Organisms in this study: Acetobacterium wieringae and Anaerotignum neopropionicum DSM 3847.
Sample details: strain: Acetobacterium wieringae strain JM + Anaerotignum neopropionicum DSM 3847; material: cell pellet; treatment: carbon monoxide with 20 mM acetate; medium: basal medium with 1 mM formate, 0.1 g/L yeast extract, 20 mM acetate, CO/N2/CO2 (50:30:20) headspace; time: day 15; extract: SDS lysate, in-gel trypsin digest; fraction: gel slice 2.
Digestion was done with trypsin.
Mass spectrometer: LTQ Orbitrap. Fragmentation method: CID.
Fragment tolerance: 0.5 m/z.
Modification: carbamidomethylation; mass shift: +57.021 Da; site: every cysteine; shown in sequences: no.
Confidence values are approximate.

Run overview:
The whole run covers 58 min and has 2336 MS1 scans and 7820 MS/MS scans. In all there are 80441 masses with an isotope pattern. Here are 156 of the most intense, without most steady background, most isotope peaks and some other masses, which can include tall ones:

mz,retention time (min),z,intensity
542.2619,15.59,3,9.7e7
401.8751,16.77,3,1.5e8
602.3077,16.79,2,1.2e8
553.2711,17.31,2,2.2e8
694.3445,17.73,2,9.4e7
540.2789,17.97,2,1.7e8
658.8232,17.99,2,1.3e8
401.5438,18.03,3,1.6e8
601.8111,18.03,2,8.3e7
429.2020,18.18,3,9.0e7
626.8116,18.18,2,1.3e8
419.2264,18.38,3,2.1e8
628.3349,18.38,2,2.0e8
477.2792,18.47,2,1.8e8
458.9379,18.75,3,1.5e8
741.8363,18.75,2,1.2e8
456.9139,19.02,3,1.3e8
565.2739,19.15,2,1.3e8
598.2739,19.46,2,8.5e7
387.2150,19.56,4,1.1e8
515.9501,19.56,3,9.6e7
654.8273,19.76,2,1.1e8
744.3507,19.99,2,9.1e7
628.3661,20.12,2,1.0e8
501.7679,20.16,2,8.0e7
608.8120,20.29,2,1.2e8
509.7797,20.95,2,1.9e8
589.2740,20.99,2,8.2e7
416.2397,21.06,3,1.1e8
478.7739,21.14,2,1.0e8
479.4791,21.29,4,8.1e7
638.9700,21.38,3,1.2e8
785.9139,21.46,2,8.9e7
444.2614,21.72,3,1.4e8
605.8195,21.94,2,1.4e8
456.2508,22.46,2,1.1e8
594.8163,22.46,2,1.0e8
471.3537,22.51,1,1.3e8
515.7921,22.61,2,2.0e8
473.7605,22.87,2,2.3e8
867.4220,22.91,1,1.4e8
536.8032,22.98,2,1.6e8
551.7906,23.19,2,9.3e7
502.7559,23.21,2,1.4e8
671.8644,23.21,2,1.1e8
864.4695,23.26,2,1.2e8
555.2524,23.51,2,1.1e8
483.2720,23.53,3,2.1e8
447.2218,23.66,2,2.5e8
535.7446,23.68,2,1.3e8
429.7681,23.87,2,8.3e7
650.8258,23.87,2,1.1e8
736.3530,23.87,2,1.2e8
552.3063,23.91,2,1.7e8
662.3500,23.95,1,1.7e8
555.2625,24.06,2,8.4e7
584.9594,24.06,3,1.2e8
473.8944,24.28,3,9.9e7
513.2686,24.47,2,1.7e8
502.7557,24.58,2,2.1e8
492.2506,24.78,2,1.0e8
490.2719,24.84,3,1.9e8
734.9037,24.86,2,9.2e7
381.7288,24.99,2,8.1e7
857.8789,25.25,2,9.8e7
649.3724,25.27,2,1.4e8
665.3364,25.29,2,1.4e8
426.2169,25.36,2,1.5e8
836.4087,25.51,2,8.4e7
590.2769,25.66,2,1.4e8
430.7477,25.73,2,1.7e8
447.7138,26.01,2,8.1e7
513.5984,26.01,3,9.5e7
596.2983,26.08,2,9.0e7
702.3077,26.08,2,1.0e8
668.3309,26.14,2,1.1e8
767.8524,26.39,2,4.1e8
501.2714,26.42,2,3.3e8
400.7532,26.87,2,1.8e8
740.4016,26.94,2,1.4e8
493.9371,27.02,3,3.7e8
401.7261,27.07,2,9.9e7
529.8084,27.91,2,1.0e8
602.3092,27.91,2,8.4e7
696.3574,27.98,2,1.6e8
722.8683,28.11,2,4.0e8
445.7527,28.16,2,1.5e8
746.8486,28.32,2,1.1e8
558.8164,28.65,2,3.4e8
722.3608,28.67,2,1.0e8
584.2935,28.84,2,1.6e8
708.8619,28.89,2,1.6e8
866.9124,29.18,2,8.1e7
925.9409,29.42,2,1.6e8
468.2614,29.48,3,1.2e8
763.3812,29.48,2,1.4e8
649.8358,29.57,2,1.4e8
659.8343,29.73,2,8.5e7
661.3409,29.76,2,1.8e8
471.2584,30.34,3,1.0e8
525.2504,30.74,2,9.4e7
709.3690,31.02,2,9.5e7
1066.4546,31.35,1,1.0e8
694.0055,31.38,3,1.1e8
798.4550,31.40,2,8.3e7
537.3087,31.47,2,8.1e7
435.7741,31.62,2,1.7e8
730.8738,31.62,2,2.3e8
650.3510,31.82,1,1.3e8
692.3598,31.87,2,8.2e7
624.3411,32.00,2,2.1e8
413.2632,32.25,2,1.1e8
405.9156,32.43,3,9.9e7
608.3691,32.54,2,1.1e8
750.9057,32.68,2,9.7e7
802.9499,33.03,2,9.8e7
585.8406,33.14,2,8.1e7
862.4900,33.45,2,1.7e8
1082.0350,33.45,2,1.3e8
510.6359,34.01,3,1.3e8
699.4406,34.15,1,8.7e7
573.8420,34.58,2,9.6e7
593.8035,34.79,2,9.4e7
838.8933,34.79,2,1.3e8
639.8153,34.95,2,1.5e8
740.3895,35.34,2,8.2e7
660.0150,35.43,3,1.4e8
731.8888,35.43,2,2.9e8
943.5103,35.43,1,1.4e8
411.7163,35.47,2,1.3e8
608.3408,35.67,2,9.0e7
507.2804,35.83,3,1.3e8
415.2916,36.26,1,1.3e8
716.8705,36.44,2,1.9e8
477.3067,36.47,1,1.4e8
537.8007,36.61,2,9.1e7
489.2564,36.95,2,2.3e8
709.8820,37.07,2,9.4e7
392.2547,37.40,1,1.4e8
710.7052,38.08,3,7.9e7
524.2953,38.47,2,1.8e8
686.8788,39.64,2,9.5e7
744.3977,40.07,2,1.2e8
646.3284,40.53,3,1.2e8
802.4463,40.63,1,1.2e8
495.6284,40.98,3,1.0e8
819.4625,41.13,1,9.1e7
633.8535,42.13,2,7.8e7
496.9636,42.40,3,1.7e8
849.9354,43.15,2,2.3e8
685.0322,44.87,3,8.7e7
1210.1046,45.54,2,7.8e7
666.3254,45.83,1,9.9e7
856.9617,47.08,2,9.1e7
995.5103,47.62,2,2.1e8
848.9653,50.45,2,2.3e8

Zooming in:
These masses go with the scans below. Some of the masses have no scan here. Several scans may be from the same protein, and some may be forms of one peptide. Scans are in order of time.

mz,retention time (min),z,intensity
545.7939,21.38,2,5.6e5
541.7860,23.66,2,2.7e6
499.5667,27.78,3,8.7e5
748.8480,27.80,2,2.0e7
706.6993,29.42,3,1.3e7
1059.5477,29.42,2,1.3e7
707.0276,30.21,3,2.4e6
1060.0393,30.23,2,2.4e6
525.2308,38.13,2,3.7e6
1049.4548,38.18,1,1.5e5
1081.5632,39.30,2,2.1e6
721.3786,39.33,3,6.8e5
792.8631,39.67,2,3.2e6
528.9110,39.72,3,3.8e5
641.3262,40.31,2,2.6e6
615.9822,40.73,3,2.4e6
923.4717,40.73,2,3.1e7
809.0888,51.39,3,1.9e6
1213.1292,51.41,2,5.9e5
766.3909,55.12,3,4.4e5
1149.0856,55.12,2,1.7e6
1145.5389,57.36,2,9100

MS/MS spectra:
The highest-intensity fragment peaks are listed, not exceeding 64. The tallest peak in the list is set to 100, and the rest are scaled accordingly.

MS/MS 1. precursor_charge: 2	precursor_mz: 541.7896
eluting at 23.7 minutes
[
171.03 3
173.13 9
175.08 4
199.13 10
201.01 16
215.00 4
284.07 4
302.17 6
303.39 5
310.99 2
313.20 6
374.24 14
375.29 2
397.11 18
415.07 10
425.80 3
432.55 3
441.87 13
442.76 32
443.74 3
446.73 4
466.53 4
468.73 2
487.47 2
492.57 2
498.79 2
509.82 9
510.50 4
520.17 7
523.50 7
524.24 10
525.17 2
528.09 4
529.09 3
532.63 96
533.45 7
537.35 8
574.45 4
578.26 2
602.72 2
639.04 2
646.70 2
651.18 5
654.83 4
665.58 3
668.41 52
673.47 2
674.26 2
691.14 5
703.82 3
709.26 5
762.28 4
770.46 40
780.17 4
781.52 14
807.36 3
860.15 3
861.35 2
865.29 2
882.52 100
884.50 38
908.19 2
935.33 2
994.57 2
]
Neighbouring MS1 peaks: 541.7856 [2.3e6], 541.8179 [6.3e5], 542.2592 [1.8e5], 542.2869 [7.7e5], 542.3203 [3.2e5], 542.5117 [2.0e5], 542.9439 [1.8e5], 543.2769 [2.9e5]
Interpretation: TVTIMYAQR
Chance of being right: 99%
From: Copper amine oxidase-like N-terminal domain-containing protein (CLNEO_01590, A0A136WHZ4, Anaerotignum neopropionicum)
Fragment matches:
[
171.03 3 ?
173.13 9 a2
175.08 4 y1
199.13 10 ?
201.01 16 b2
215.00 4 ?
284.07 4 b3-H2O
302.17 6 b3
303.39 5 ?
310.99 2 ?
313.20 6 ?
374.24 14 y3
375.29 2 y3 13C
397.11 18 b4-H2O
415.07 10 b4
425.80 3 ?
432.55 3 ?
441.87 13 y7²⁺
442.76 32 ?
443.74 3 ?
446.73 4 ?
466.53 4 ?
468.73 2 ?
487.47 2 ?
492.57 2 ?
498.79 2 ?
509.82 9 ?
510.50 4 ?
520.17 7 ?
523.50 7 ?
524.24 10 ?
525.17 2 ?
528.09 4 ?
529.09 3 ?
532.63 96 precursor-H2O²⁺
533.45 7 ?
537.35 8 y4
574.45 4 ?
578.26 2 ?
602.72 2 ?
639.04 2 ?
646.70 2 ?
651.18 5 ?
654.83 4 ?
665.58 3 ?
668.41 52 y5
673.47 2 ?
674.26 2 ?
691.14 5 ?
703.82 3 ?
709.26 5 b6
762.28 4 ?
770.46 40 ?
780.17 4 ?
781.52 14 y6
807.36 3 ?
860.15 3 ?
861.35 2 ?
865.29 2 ?
882.52 100 y7
884.50 38 ?
908.19 2 ?
935.33 2 ?
994.57 2 ?
]

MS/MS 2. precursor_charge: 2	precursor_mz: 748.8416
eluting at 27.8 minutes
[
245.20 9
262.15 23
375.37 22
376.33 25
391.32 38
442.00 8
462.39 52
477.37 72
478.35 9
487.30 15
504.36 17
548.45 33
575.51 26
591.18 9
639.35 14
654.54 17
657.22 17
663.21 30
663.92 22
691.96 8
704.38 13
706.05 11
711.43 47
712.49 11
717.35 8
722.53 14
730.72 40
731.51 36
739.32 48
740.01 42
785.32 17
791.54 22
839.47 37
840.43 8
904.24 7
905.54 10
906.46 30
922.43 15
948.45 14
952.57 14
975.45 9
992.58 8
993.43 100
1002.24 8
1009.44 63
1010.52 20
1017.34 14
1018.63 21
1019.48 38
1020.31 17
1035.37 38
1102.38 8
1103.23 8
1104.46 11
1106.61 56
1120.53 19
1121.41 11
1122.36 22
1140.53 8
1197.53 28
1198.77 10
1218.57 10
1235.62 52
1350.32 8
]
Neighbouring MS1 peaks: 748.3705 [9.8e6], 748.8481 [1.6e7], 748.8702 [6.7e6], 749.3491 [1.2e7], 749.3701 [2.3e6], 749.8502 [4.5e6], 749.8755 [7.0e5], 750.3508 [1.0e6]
Interpretation: NFELSDSELSNNK
Chance of being right: 90%
From: Peptidase C39-like domain-containing protein (CLNEO_23440, A0A136WCX2, Anaerotignum neopropionicum)
Fragment matches:
[
245.20 9 b2-NH3
262.15 23 b2
375.37 22 y3
376.33 25 ?
391.32 38 b3
442.00 8 ?
462.39 52 y4
477.37 72 ?
478.35 9 ?
487.30 15 b4-NH3
504.36 17 b4
548.45 33 ?
575.51 26 y5
591.18 9 b5
639.35 14 ?
654.54 17 ?
657.22 17 ?
663.21 30 ?
663.92 22 ?
691.96 8 y12²⁺
704.38 13 y6
706.05 11 ?
711.43 47 ?
712.49 11 ?
717.35 8 ?
722.53 14 ?
730.72 40 ?
731.51 36 ?
739.32 48 ?
740.01 42 precursor-H2O²⁺
785.32 17 ?
791.54 22 y7
839.47 37 ?
840.43 8 ?
904.24 7 b8-H2O
905.54 10 b8-NH3
906.46 30 y8
922.43 15 b8
948.45 14 ?
952.57 14 ?
975.45 9 y9-H2O
992.58 8 ?
993.43 100 y9
1002.24 8 ?
1009.44 63 ?
1010.52 20 ?
1017.34 14 ?
1018.63 21 b9-NH3
1019.48 38 ?
1020.31 17 ?
1035.37 38 b9
1102.38 8 ?
1103.23 8 ?
1104.46 11 b10-H2O
1106.61 56 y10
1120.53 19 ?
1121.41 11 ?
1122.36 22 b10
1140.53 8 ?
1197.53 28 ?
1198.77 10 ?
1218.57 10 b11-H2O or y11-NH3
1235.62 52 y11
1350.32 8 ?
]

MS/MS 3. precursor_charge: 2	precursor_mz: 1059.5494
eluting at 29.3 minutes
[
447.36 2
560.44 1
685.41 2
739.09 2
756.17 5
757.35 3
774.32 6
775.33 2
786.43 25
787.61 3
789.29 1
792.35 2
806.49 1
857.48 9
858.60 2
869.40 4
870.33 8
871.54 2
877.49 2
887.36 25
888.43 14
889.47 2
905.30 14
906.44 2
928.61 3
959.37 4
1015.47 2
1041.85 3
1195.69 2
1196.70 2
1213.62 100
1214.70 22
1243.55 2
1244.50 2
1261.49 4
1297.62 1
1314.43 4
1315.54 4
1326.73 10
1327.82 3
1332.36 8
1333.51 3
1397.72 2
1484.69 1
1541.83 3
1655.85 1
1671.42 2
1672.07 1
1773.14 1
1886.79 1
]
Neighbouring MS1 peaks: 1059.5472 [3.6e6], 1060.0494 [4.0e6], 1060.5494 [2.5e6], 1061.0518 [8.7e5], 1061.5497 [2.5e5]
Interpretation: TVYVNGSAIPTSAAPEITNGR
Chance of being right: 99%
From: Copper amine oxidase-like N-terminal domain-containing protein (CLNEO_01590, A0A136WHZ4, Anaerotignum neopropionicum)
Fragment matches:
[
447.36 2 ?
560.44 1 ?
685.41 2 ?
739.09 2 ?
756.17 5 ?
757.35 3 ?
774.32 6 b8-H2O
775.33 2 ?
786.43 25 y7
787.61 3 y7 13C
789.29 1 ?
792.35 2 ?
806.49 1 ?
857.48 9 y8
858.60 2 y8 13C
869.40 4 ?
870.33 8 ?
871.54 2 ?
877.49 2 ?
887.36 25 b9-H2O
888.43 14 ?
889.47 2 ?
905.30 14 b9
906.44 2 b9 13C
928.61 3 y9
959.37 4 y19²⁺
1015.47 2 y10
1041.85 3 ?
1195.69 2 y12-H2O
1196.70 2 ?
1213.62 100 y12
1214.70 22 y12 13C
1243.55 2 b13-H2O
1244.50 2 b13-H2O 13C
1261.49 4 ?
1297.62 1 ?
1314.43 4 ?
1315.54 4 ?
1326.73 10 y13
1327.82 3 y13 13C
1332.36 8 ?
1333.51 3 ?
1397.72 2 ?
1484.69 1 ?
1541.83 3 ?
1655.85 1 ?
1671.42 2 ?
1672.07 1 ?
1773.14 1 ?
1886.79 1 ?
]

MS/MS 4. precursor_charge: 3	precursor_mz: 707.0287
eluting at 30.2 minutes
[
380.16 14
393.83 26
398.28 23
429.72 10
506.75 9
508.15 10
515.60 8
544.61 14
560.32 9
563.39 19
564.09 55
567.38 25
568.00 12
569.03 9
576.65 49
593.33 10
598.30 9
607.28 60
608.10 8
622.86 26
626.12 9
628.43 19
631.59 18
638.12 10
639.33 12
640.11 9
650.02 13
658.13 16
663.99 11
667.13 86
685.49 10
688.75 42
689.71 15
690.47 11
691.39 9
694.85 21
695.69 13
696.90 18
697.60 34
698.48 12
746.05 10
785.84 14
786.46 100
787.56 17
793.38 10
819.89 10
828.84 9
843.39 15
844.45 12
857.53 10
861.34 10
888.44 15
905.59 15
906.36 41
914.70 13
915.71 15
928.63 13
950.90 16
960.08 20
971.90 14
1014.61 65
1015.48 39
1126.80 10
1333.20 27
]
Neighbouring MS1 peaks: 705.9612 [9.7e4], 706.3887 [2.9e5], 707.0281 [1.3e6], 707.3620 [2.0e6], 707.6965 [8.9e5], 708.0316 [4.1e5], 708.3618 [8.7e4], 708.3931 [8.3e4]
Relative to scan 3, the neutral mass is about 0.98 Da heavier. Shared peaks include scan 3's y7, y8 and y9.
Interpretation: TVYVN(deam)GSAIPTSAAPEITNGR
Chance of being right: 90%
From: Copper amine oxidase-like N-terminal domain-containing protein (CLNEO_01590, A0A136WHZ4, Anaerotignum neopropionicum)
Fragment matches:
[
380.16 14 ?
393.83 26 y7²⁺
398.28 23 ?
429.72 10 ?
506.75 9 ?
508.15 10 y10²⁺
515.60 8 ?
544.61 14 ?
560.32 9 y5
563.39 19 ?
564.09 55 ?
567.38 25 ?
568.00 12 ?
569.03 9 ?
576.65 49 ?
593.33 10 ?
598.30 9 ?
607.28 60 y12²⁺
608.10 8 ?
622.86 26 ?
626.12 9 ?
628.43 19 ?
631.59 18 ?
638.12 10 ?
639.33 12 ?
640.11 9 ?
650.02 13 ?
658.13 16 ?
663.99 11 y13²⁺
667.13 86 b14²⁺
685.49 10 ?
688.75 42 ?
689.71 15 ?
690.47 11 ?
691.39 9 ?
694.85 21 ?
695.69 13 ?
696.90 18 ?
697.60 34 ?
698.48 12 ?
746.05 10 ?
785.84 14 ?
786.46 100 y7
787.56 17 y7 13C
793.38 10 b8
819.89 10 ?
828.84 9 y17²⁺
843.39 15 ?
844.45 12 ?
857.53 10 y8
861.34 10 ?
888.44 15 b9-H2O
905.59 15 ?
906.36 41 b9
914.70 13 ?
915.71 15 ?
928.63 13 y9
950.90 16 ?
960.08 20 y19²⁺
971.90 14 ?
1014.61 65 ?
1015.48 39 ?
1126.80 10 ?
1333.20 27 ?
]

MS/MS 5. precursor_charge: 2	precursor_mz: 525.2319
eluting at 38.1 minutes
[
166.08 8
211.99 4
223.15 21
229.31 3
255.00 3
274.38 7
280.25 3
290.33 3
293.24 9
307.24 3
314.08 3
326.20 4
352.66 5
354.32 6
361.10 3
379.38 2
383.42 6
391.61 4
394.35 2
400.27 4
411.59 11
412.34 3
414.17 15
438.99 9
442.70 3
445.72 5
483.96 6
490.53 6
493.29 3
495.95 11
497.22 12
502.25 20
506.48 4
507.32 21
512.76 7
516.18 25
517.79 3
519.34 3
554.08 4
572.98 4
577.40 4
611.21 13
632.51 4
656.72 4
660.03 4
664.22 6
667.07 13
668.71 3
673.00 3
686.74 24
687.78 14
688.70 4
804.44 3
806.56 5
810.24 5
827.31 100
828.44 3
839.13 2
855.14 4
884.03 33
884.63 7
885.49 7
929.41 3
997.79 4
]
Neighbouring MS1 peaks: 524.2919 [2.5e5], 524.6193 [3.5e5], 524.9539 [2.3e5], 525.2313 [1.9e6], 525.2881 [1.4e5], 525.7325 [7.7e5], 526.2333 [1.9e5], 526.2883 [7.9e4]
Interpretation: GHMIDLCGF
Chance of being right: 99%
From: Peptidase C39-like domain-containing protein (CLNEO_23440, A0A136WCX2, Anaerotignum neopropionicum)
Fragment matches:
[
166.08 8 y1
211.99 4 ?
223.15 21 y2
229.31 3 ?
255.00 3 ?
274.38 7 ?
280.25 3 ?
290.33 3 ?
293.24 9 ?
307.24 3 ?
314.08 3 ?
326.20 4 b3
352.66 5 ?
354.32 6 ?
361.10 3 ?
379.38 2 ?
383.42 6 ?
391.61 4 ?
394.35 2 ?
400.27 4 ?
411.59 11 ?
412.34 3 ?
414.17 15 b7²⁺
438.99 9 b4
442.70 3 ?
445.72 5 ?
483.96 6 ?
490.53 6 ?
493.29 3 ?
495.95 11 y4
497.22 12 y8²⁺
502.25 20 ?
506.48 4 ?
507.32 21 ?
512.76 7 ?
516.18 25 precursor-H2O²⁺
517.79 3 ?
519.34 3 ?
554.08 4 b5
572.98 4 ?
577.40 4 ?
611.21 13 y5
632.51 4 ?
656.72 4 ?
660.03 4 ?
664.22 6 ?
667.07 13 b6
668.71 3 ?
673.00 3 ?
686.74 24 ?
687.78 14 ?
688.70 4 ?
804.44 3 ?
806.56 5 ?
810.24 5 ?
827.31 100 b7
828.44 3 b7 13C
839.13 2 ?
855.14 4 ?
884.03 33 b8
884.63 7 ?
885.49 7 ?
929.41 3 ?
997.79 4 ?
]

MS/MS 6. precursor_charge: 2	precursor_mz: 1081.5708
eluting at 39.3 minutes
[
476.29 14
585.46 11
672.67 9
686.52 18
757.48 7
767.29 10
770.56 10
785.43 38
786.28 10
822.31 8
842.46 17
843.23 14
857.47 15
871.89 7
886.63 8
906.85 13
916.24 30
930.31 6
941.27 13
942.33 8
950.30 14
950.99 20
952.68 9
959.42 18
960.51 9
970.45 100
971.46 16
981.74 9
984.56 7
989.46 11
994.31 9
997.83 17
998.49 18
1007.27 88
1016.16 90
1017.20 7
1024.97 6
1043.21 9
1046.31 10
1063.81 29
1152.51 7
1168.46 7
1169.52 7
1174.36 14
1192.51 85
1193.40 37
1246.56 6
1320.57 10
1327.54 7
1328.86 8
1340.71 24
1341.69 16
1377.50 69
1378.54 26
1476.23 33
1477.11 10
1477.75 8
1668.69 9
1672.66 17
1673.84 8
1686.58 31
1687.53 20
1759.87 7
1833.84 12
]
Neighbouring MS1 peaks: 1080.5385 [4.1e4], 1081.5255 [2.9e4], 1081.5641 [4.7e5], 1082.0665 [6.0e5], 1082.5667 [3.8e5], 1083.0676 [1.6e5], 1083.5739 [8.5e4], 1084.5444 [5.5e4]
Interpretation: LSKFPIVGQPTGDTCASASIL
Chance of being right: 99%
From: Peptidase C39-like domain-containing protein (CLNEO_23440, A0A136WCX2, Anaerotignum neopropionicum)
Fragment matches:
[
476.29 14 b4
585.46 11 ?
672.67 9 ?
686.52 18 b6
757.48 7 a7
767.29 10 b7-H2O
770.56 10 ?
785.43 38 b7
786.28 10 b7 13C
822.31 8 y8
842.46 17 b8
843.23 14 ?
857.47 15 ?
871.89 7 ?
886.63 8 ?
906.85 13 ?
916.24 30 ?
930.31 6 ?
941.27 13 ?
942.33 8 ?
950.30 14 ?
950.99 20 ?
952.68 9 ?
959.42 18 b19²⁺
960.51 9 ?
970.45 100 b9
971.46 16 b9 13C
981.74 9 y19²⁺
984.56 7 ?
989.46 11 ?
994.31 9 y10
997.83 17 ?
998.49 18 ?
1007.27 88 ?
1016.16 90 b20²⁺ or y20-H2O²⁺
1017.20 7 ?
1024.97 6 y20²⁺
1043.21 9 ?
1046.31 10 ?
1063.81 29 ?
1152.51 7 ?
1168.46 7 b11
1169.52 7 ?
1174.36 14 y12-H2O
1192.51 85 y12
1193.40 37 y12 13C
1246.56 6 ?
1320.57 10 y13
1327.54 7 ?
1328.86 8 ?
1340.71 24 b13
1341.69 16 b13 13C
1377.50 69 y14
1378.54 26 y14 13C
1476.23 33 y15
1477.11 10 y15 13C
1477.75 8 ?
1668.69 9 y17-H2O
1672.66 17 b16
1673.84 8 b16 13C
1686.58 31 y17
1687.53 20 y17 13C
1759.87 7 b17
1833.84 12 y18
]

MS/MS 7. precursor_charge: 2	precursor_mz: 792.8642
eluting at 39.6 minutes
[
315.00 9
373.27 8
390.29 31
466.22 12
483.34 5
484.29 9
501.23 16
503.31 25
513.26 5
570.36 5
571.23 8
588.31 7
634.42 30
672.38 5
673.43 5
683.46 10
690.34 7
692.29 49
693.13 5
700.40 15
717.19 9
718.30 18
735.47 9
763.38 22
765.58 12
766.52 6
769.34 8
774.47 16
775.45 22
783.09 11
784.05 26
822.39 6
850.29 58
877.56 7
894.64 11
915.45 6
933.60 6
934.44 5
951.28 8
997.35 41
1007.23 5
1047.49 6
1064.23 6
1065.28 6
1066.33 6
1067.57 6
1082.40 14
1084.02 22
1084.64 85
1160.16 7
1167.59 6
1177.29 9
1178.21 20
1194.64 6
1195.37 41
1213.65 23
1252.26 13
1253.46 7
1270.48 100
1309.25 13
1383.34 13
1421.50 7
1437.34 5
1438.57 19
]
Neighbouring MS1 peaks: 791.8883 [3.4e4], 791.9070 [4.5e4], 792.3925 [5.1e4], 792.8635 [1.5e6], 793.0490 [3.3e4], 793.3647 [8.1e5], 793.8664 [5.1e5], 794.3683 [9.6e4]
Interpretation: SNIGESFSEMLNEK
Chance of being right: 99%
From: Peptidase C39-like domain-containing protein (CLNEO_23440, A0A136WCX2, Anaerotignum neopropionicum)
Fragment matches:
[
315.00 9 b3
373.27 8 y3-NH3
390.29 31 y3
466.22 12 ?
483.34 5 b5-H2O
484.29 9 b5-NH3
501.23 16 b5
503.31 25 y4
513.26 5 ?
570.36 5 b6-H2O
571.23 8 b6-NH3
588.31 7 b6
634.42 30 y5
672.38 5 ?
673.43 5 ?
683.46 10 y12-H2O²⁺
690.34 7 ?
692.29 49 y12²⁺
693.13 5 ?
700.40 15 ?
717.19 9 b7-H2O
718.30 18 b7-NH3
735.47 9 b7
763.38 22 y6
765.58 12 ?
766.52 6 ?
769.34 8 ?
774.47 16 ?
775.45 22 ?
783.09 11 ?
784.05 26 precursor-H2O²⁺
822.39 6 b8
850.29 58 y7
877.56 7 ?
894.64 11 ?
915.45 6 ?
933.60 6 ?
934.44 5 ?
951.28 8 b9
997.35 41 y8
1007.23 5 ?
1047.49 6 ?
1064.23 6 b10-H2O
1065.28 6 b10-NH3
1066.33 6 ?
1067.57 6 y9-NH3
1082.40 14 b10
1084.02 22 ?
1084.64 85 y9
1160.16 7 ?
1167.59 6 a11
1177.29 9 ?
1178.21 20 ?
1194.64 6 ?
1195.37 41 b11
1213.65 23 y10
1252.26 13 ?
1253.46 7 ?
1270.48 100 y11
1309.25 13 ?
1383.34 13 ?
1421.50 7 b13-NH3
1437.34 5 ?
1438.57 19 b13
]

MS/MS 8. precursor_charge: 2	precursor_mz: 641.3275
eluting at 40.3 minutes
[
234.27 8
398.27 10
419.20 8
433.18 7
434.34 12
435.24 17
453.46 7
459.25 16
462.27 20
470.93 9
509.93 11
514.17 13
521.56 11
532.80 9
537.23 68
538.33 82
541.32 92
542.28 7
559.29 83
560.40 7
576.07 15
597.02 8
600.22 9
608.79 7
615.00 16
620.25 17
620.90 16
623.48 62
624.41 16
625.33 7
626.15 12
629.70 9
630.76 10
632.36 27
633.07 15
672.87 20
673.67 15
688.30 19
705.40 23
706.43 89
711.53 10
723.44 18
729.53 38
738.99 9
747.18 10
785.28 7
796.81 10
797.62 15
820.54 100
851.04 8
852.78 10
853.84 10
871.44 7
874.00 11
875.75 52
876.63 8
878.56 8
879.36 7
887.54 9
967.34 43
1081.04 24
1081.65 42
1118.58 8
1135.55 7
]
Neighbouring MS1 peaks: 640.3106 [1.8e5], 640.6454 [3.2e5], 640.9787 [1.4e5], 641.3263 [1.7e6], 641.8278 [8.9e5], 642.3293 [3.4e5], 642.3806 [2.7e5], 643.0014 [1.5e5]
Interpretation: SLNFNFPDSLK
Chance of being right: 99%
From: Outer membrane lipoprotein carrier protein LolA (FXB42_14625, A0A5D0WI56, Acetobacterium wieringae)
Fragment matches:
[
234.27 8 ?
398.27 10 ?
419.20 8 ?
433.18 7 ?
434.34 12 a4
435.24 17 ?
453.46 7 ?
459.25 16 ?
462.27 20 b4 or y4
470.93 9 ?
509.93 11 ?
514.17 13 ?
521.56 11 ?
532.80 9 ?
537.23 68 ?
538.33 82 ?
541.32 92 y9²⁺
542.28 7 ?
559.29 83 y5
560.40 7 y5 13C
576.07 15 ?
597.02 8 ?
600.22 9 ?
608.79 7 ?
615.00 16 ?
620.25 17 ?
620.90 16 ?
623.48 62 ?
624.41 16 ?
625.33 7 ?
626.15 12 ?
629.70 9 ?
630.76 10 ?
632.36 27 precursor-H2O²⁺
633.07 15 ?
672.87 20 ?
673.67 15 ?
688.30 19 ?
705.40 23 b6-H2O
706.43 89 y6
711.53 10 ?
723.44 18 b6
729.53 38 ?
738.99 9 ?
747.18 10 ?
785.28 7 ?
796.81 10 ?
797.62 15 ?
820.54 100 y7
851.04 8 ?
852.78 10 ?
853.84 10 ?
871.44 7 ?
874.00 11 ?
875.75 52 ?
876.63 8 ?
878.56 8 ?
879.36 7 ?
887.54 9 ?
967.34 43 y8
1081.04 24 ?
1081.65 42 y9
1118.58 8 b10-NH3
1135.55 7 b10
]

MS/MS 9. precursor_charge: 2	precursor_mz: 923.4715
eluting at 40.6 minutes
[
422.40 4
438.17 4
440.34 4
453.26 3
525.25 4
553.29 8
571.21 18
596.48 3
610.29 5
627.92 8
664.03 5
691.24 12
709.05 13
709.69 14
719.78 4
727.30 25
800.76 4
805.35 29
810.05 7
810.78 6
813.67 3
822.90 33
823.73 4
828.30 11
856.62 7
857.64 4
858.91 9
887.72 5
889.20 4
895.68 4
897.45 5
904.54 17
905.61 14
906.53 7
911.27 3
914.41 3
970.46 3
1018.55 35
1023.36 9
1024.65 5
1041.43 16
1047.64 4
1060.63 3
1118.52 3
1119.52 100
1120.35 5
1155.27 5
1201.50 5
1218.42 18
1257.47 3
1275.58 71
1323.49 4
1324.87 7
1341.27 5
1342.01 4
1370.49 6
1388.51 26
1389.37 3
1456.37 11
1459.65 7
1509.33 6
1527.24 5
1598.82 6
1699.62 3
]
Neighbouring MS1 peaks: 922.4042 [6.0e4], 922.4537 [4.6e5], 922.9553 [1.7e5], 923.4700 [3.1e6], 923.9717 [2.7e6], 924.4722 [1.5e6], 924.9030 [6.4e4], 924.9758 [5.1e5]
Interpretation: DLGTALGVTNVNWDAATK
Chance of being right: 99%
From: Copper amine oxidase-like N-terminal domain-containing protein (CLNEO_01590, A0A136WHZ4, Anaerotignum neopropionicum)
Fragment matches:
[
422.40 4 ?
438.17 4 ?
440.34 4 ?
453.26 3 ?
525.25 4 ?
553.29 8 b6-H2O
571.21 18 b6
596.48 3 ?
610.29 5 b7-H2O
627.92 8 ?
664.03 5 ?
691.24 12 y6
709.05 13 b8-H2O
709.69 14 ?
719.78 4 ?
727.30 25 b8
800.76 4 ?
805.35 29 y7
810.05 7 ?
810.78 6 ?
813.67 3 ?
822.90 33 ?
823.73 4 ?
828.30 11 b9
856.62 7 ?
857.64 4 ?
858.91 9 ?
887.72 5 ?
889.20 4 ?
895.68 4 ?
897.45 5 ?
904.54 17 y8
905.61 14 ?
906.53 7 ?
911.27 3 ?
914.41 3 ?
970.46 3 ?
1018.55 35 y9
1023.36 9 b11-H2O
1024.65 5 ?
1041.43 16 b11
1047.64 4 ?
1060.63 3 ?
1118.52 3 ?
1119.52 100 y10
1120.35 5 y10 13C
1155.27 5 ?
1201.50 5 y11-NH3
1218.42 18 y11
1257.47 3 y12-H2O
1275.58 71 y12
1323.49 4 b13-H2O
1324.87 7 ?
1341.27 5 ?
1342.01 4 ?
1370.49 6 y13-H2O
1388.51 26 y13
1389.37 3 y13 13C
1456.37 11 b14
1459.65 7 y14
1509.33 6 ?
1527.24 5 ?
1598.82 6 b16
1699.62 3 b17
]

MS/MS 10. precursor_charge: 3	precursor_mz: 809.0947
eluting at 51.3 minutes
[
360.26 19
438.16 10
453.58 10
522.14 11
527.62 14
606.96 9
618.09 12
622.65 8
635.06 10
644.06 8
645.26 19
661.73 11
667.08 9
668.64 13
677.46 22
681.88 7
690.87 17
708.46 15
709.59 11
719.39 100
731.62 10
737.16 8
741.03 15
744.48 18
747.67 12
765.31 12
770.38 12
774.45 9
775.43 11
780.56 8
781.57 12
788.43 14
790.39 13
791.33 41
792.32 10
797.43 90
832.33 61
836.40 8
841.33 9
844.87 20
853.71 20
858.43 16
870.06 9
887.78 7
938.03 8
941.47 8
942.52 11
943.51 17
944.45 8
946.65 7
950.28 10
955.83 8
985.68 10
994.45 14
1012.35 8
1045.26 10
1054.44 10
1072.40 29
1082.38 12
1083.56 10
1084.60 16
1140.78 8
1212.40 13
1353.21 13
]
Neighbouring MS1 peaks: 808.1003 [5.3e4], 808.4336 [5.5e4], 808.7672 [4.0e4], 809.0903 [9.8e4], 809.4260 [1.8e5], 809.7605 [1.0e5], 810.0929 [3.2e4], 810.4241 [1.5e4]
Interpretation: LTTSEIVNTIYDNELPAIAGYK
Chance of being right: 90%
From: Peptidase C39-like domain-containing protein (CLNEO_23440, A0A136WCX2, Anaerotignum neopropionicum)
Fragment matches:
[
360.26 19 y7²⁺
438.16 10 y4
453.58 10 ?
522.14 11 ?
527.62 14 ?
606.96 9 ?
618.09 12 ?
622.65 8 ?
635.06 10 ?
644.06 8 ?
645.26 19 b6
661.73 11 ?
667.08 9 ?
668.64 13 ?
677.46 22 y12²⁺
681.88 7 ?
690.87 17 ?
708.46 15 ?
709.59 11 ?
719.39 100 y7
731.62 10 ?
737.16 8 ?
741.03 15 ?
744.48 18 b7
747.67 12 ?
765.31 12 ?
770.38 12 ?
774.45 9 ?
775.43 11 ?
780.56 8 ?
781.57 12 ?
788.43 14 b14-H2O²⁺
790.39 13 ?
791.33 41 ?
792.32 10 ?
797.43 90 b14²⁺
832.33 61 y8
836.40 8 ?
841.33 9 y15²⁺ or b8-NH3
844.87 20 b15-H2O²⁺
853.71 20 b15²⁺
858.43 16 b8
870.06 9 ?
887.78 7 ?
938.03 8 b17²⁺
941.47 8 b9-H2O
942.52 11 ?
943.51 17 y9-H2O
944.45 8 ?
946.65 7 ?
950.28 10 ?
955.83 8 ?
985.68 10 ?
994.45 14 b18²⁺
1012.35 8 y18²⁺
1045.26 10 ?
1054.44 10 b10-H2O
1072.40 29 b10
1082.38 12 ?
1083.56 10 ?
1084.60 16 ?
1140.78 8 ?
1212.40 13 ?
1353.21 13 ?
]

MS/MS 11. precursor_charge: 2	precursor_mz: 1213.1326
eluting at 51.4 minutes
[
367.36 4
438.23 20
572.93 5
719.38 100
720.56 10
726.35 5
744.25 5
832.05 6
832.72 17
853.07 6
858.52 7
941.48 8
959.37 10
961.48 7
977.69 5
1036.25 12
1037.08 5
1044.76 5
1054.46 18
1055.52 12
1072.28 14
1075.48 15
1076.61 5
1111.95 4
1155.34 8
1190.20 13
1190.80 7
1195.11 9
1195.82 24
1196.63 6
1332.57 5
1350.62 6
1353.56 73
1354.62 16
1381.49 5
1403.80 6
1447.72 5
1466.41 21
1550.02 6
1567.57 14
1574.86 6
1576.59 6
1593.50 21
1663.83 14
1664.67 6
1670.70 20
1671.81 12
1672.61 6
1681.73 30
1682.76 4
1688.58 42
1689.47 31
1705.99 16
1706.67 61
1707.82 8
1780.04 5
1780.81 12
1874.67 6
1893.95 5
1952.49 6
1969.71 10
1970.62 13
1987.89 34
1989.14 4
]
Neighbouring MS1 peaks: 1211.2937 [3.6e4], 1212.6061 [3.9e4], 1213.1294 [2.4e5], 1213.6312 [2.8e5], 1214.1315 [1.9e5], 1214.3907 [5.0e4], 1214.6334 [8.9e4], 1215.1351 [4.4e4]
Same neutral mass as scan 10, in a different charge state and at about the same time. The peaks in common include that scan's b7, b8, b10, y4 and y7.
Interpretation: LTTSEIVNTIYDNELPAIAGYK
Chance of being right: 99%
From: Peptidase C39-like domain-containing protein (CLNEO_23440, A0A136WCX2, Anaerotignum neopropionicum)
Fragment matches:
[
367.36 4 ?
438.23 20 y4
572.93 5 ?
719.38 100 y7
720.56 10 y7 13C
726.35 5 b7-H2O
744.25 5 b7
832.05 6 ?
832.72 17 ?
853.07 6 ?
858.52 7 b8
941.48 8 b9-H2O
959.37 10 b9
961.48 7 y9
977.69 5 ?
1036.25 12 ?
1037.08 5 ?
1044.76 5 ?
1054.46 18 b10-H2O
1055.52 12 ?
1072.28 14 b10
1075.48 15 y10
1076.61 5 y10 13C
1111.95 4 ?
1155.34 8 ?
1190.20 13 y11
1190.80 7 ?
1195.11 9 ?
1195.82 24 ?
1196.63 6 ?
1332.57 5 b12-H2O
1350.62 6 b12
1353.56 73 y12
1354.62 16 y12 13C
1381.49 5 ?
1403.80 6 ?
1447.72 5 b13-NH3
1466.41 21 y13
1550.02 6 ?
1567.57 14 y14
1574.86 6 ?
1576.59 6 b14-NH3
1593.50 21 b14
1663.83 14 y15-H2O
1664.67 6 ?
1670.70 20 ?
1671.81 12 ?
1672.61 6 ?
1681.73 30 y15
1682.76 4 y15 13C
1688.58 42 b15-H2O
1689.47 31 b15-H2O 13C
1705.99 16 ?
1706.67 61 b15
1707.82 8 b15 13C
1780.04 5 ?
1780.81 12 y16
1874.67 6 b17
1893.95 5 y17
1952.49 6 ?
1969.71 10 b18-H2O
1970.62 13 b18-H2O 13C
1987.89 34 b18
1989.14 4 ?
]

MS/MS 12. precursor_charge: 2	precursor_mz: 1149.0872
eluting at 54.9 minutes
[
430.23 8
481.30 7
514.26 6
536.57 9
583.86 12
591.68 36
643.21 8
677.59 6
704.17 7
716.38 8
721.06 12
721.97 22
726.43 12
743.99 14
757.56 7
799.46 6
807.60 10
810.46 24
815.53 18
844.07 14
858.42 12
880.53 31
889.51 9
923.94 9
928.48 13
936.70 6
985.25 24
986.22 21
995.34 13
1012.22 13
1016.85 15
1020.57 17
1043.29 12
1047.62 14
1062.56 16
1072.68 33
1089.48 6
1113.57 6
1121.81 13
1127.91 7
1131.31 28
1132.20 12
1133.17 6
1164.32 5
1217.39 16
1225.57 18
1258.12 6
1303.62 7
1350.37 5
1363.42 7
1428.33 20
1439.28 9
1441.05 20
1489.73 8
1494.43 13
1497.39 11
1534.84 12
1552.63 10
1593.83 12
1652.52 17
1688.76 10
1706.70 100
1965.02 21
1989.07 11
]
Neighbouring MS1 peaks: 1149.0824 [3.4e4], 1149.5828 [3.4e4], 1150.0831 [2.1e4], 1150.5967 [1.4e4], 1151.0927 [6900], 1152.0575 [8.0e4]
Against scan 11, this peptide measures about 128.09 Da lighter. Recurring here: scan 11's b8, b10, b14 and b15. Moved by the same mass: that scan's y7 to 591.68 (y6 here), y11 to 1062.56 (y10 here), y12 to 1225.57 (y11 here).
Interpretation: LTTSEIVNTIYDNELPAIAGY
Chance of being right: 90%
From: Peptidase C39-like domain-containing protein (CLNEO_23440, A0A136WCX2, Anaerotignum neopropionicum)
Fragment matches:
[
430.23 8 ?
481.30 7 ?
514.26 6 b5-H2O
536.57 9 ?
583.86 12 ?
591.68 36 y6
643.21 8 ?
677.59 6 ?
704.17 7 y7
716.38 8 a7
721.06 12 ?
721.97 22 ?
726.43 12 b7-H2O
743.99 14 ?
757.56 7 ?
799.46 6 ?
807.60 10 ?
810.46 24 ?
815.53 18 y8-H2O
844.07 14 ?
858.42 12 b8
880.53 31 ?
889.51 9 ?
923.94 9 ?
928.48 13 ?
936.70 6 ?
985.25 24 ?
986.22 21 ?
995.34 13 ?
1012.22 13 ?
1016.85 15 ?
1020.57 17 ?
1043.29 12 ?
1047.62 14 ?
1062.56 16 y10
1072.68 33 b10
1089.48 6 ?
1113.57 6 ?
1121.81 13 ?
1127.91 7 ?
1131.31 28 ?
1132.20 12 ?
1133.17 6 ?
1164.32 5 ?
1217.39 16 ?
1225.57 18 y11
1258.12 6 ?
1303.62 7 ?
1350.37 5 ?
1363.42 7 ?
1428.33 20 ?
1439.28 9 ?
1441.05 20 ?
1489.73 8 ?
1494.43 13 ?
1497.39 11 ?
1534.84 12 ?
1552.63 10 ?
1593.83 12 b14
1652.52 17 ?
1688.76 10 b15-H2O
1706.70 100 b15
1965.02 21 y18-NH3
1989.07 11 ?
]

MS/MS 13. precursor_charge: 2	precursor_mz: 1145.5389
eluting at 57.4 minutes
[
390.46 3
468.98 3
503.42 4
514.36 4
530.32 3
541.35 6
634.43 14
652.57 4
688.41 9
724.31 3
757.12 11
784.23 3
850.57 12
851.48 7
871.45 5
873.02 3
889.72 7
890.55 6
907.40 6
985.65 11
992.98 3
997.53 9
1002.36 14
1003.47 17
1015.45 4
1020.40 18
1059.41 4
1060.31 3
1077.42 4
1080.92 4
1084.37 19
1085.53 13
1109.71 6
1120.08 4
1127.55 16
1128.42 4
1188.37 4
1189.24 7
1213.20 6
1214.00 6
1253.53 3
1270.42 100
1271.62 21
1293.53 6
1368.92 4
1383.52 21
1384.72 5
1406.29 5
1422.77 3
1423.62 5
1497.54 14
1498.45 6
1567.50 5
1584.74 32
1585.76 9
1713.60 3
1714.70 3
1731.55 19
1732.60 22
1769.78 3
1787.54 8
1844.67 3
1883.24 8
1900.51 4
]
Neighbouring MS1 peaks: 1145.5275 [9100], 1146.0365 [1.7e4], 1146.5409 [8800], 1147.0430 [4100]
Compared with scan 7, this peptide measures about 705.35 Da heavier. Shared peaks include that scan's y5, y7, y8, y9 and y11. Moved by the same mass: that scan's b3 to 1020.40 (b10 here), b6 to 1293.53 (b13 here), b10 to 1787.54 (b17 here).
Interpretation: TGEGTLFSNIGESFSEMLNEK
Chance of being right: 99%
From: Peptidase C39-like domain-containing protein (CLNEO_23440, A0A136WCX2, Anaerotignum neopropionicum)
Fragment matches:
[
390.46 3 ?
468.98 3 ?
503.42 4 ?
514.36 4 ?
530.32 3 ?
541.35 6 ?
634.43 14 y5
652.57 4 ?
688.41 9 b7-H2O
724.31 3 ?
757.12 11 ?
784.23 3 ?
850.57 12 y7
851.48 7 y7 13C
871.45 5 ?
873.02 3 ?
889.72 7 ?
890.55 6 ?
907.40 6 b9
985.65 11 ?
992.98 3 ?
997.53 9 y8
1002.36 14 b10-H2O
1003.47 17 b10-NH3
1015.45 4 ?
1020.40 18 b10
1059.41 4 b11-H2O
1060.31 3 ?
1077.42 4 b11
1080.92 4 ?
1084.37 19 y9
1085.53 13 y9 13C
1109.71 6 ?
1120.08 4 ?
1127.55 16 ?
1128.42 4 ?
1188.37 4 b12-H2O
1189.24 7 ?
1213.20 6 ?
1214.00 6 ?
1253.53 3 y11-NH3
1270.42 100 y11
1271.62 21 y11 13C
1293.53 6 b13
1368.92 4 ?
1383.52 21 y12
1384.72 5 ?
1406.29 5 ?
1422.77 3 ?
1423.62 5 b14-NH3
1497.54 14 y13
1498.45 6 y13 13C
1567.50 5 y14-NH3
1584.74 32 y14
1585.76 9 y14 13C
1713.60 3 y15-H2O
1714.70 3 ?
1731.55 19 y15
1732.60 22 y15 13C
1769.78 3 b17-H2O
1787.54 8 b17
1844.67 3 y16
1883.24 8 ?
1900.51 4 ?
]

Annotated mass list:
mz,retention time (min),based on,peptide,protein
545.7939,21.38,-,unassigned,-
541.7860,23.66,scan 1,TVTIMYAQR,Copper amine oxidase-like N-terminal domain-containing protein (A0A136WHZ4)
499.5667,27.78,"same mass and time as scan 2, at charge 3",NFELSDSELSNNK,Peptidase C39-like domain-containing protein (A0A136WCX2)
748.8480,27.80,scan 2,NFELSDSELSNNK,Peptidase C39-like domain-containing protein (A0A136WCX2)
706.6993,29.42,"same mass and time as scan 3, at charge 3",TVYVNGSAIPTSAAPEITNGR,Copper amine oxidase-like N-terminal domain-containing protein (A0A136WHZ4)
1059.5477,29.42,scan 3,TVYVNGSAIPTSAAPEITNGR,Copper amine oxidase-like N-terminal domain-containing protein (A0A136WHZ4)
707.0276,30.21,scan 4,TVYVN(deam)GSAIPTSAAPEITNGR,Copper amine oxidase-like N-terminal domain-containing protein (A0A136WHZ4)
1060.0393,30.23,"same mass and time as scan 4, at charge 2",TVYVN(deam)GSAIPTSAAPEITNGR,Copper amine oxidase-like N-terminal domain-containing protein (A0A136WHZ4)
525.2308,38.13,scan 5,GHMIDLCGF,Peptidase C39-like domain-containing protein (A0A136WCX2)
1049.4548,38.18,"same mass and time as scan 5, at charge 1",GHMIDLCGF,Peptidase C39-like domain-containing protein (A0A136WCX2)
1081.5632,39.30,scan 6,LSKFPIVGQPTGDTCASASIL,Peptidase C39-like domain-containing protein (A0A136WCX2)
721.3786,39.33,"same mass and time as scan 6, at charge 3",LSKFPIVGQPTGDTCASASIL,Peptidase C39-like domain-containing protein (A0A136WCX2)
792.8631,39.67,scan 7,SNIGESFSEMLNEK,Peptidase C39-like domain-containing protein (A0A136WCX2)
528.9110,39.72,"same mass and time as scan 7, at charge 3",SNIGESFSEMLNEK,Peptidase C39-like domain-containing protein (A0A136WCX2)
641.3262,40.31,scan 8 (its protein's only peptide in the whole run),SLNFNFPDSLK,Outer membrane lipoprotein carrier protein LolA (A0A5D0WI56) (rests on one peptide)
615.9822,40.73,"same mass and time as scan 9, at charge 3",DLGTALGVTNVNWDAATK,Copper amine oxidase-like N-terminal domain-containing protein (A0A136WHZ4)
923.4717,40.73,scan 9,DLGTALGVTNVNWDAATK,Copper amine oxidase-like N-terminal domain-containing protein (A0A136WHZ4)
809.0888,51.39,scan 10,LTTSEIVNTIYDNELPAIAGYK,Peptidase C39-like domain-containing protein (A0A136WCX2)
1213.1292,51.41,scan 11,LTTSEIVNTIYDNELPAIAGYK,Peptidase C39-like domain-containing protein (A0A136WCX2)
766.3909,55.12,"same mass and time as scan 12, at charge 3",LTTSEIVNTIYDNELPAIAGY,Peptidase C39-like domain-containing protein (A0A136WCX2)
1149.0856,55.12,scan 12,LTTSEIVNTIYDNELPAIAGY,Peptidase C39-like domain-containing protein (A0A136WCX2)
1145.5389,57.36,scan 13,TGEGTLFSNIGESFSEMLNEK,Peptidase C39-like domain-containing protein (A0A136WCX2)

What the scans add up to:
- Scans 1, 3, 4 and 9: 3 peptides of Copper amine oxidase-like N-terminal domain-containing protein (CLNEO_01590, A0A136WHZ4, Anaerotignum neopropionicum). These scans cover residues 735-743, 753-773 and 780-797 of its 802 residues.
- Scans 2, 5, 6, 7, 10, 11, 12 and 13: 7 peptides of Peptidase C39-like domain-containing protein (CLNEO_23440, A0A136WCX2, Anaerotignum neopropionicum). These scans cover residues 110-130, 156-168, 228-248, 308-329 and 334-342 of its 389 residues.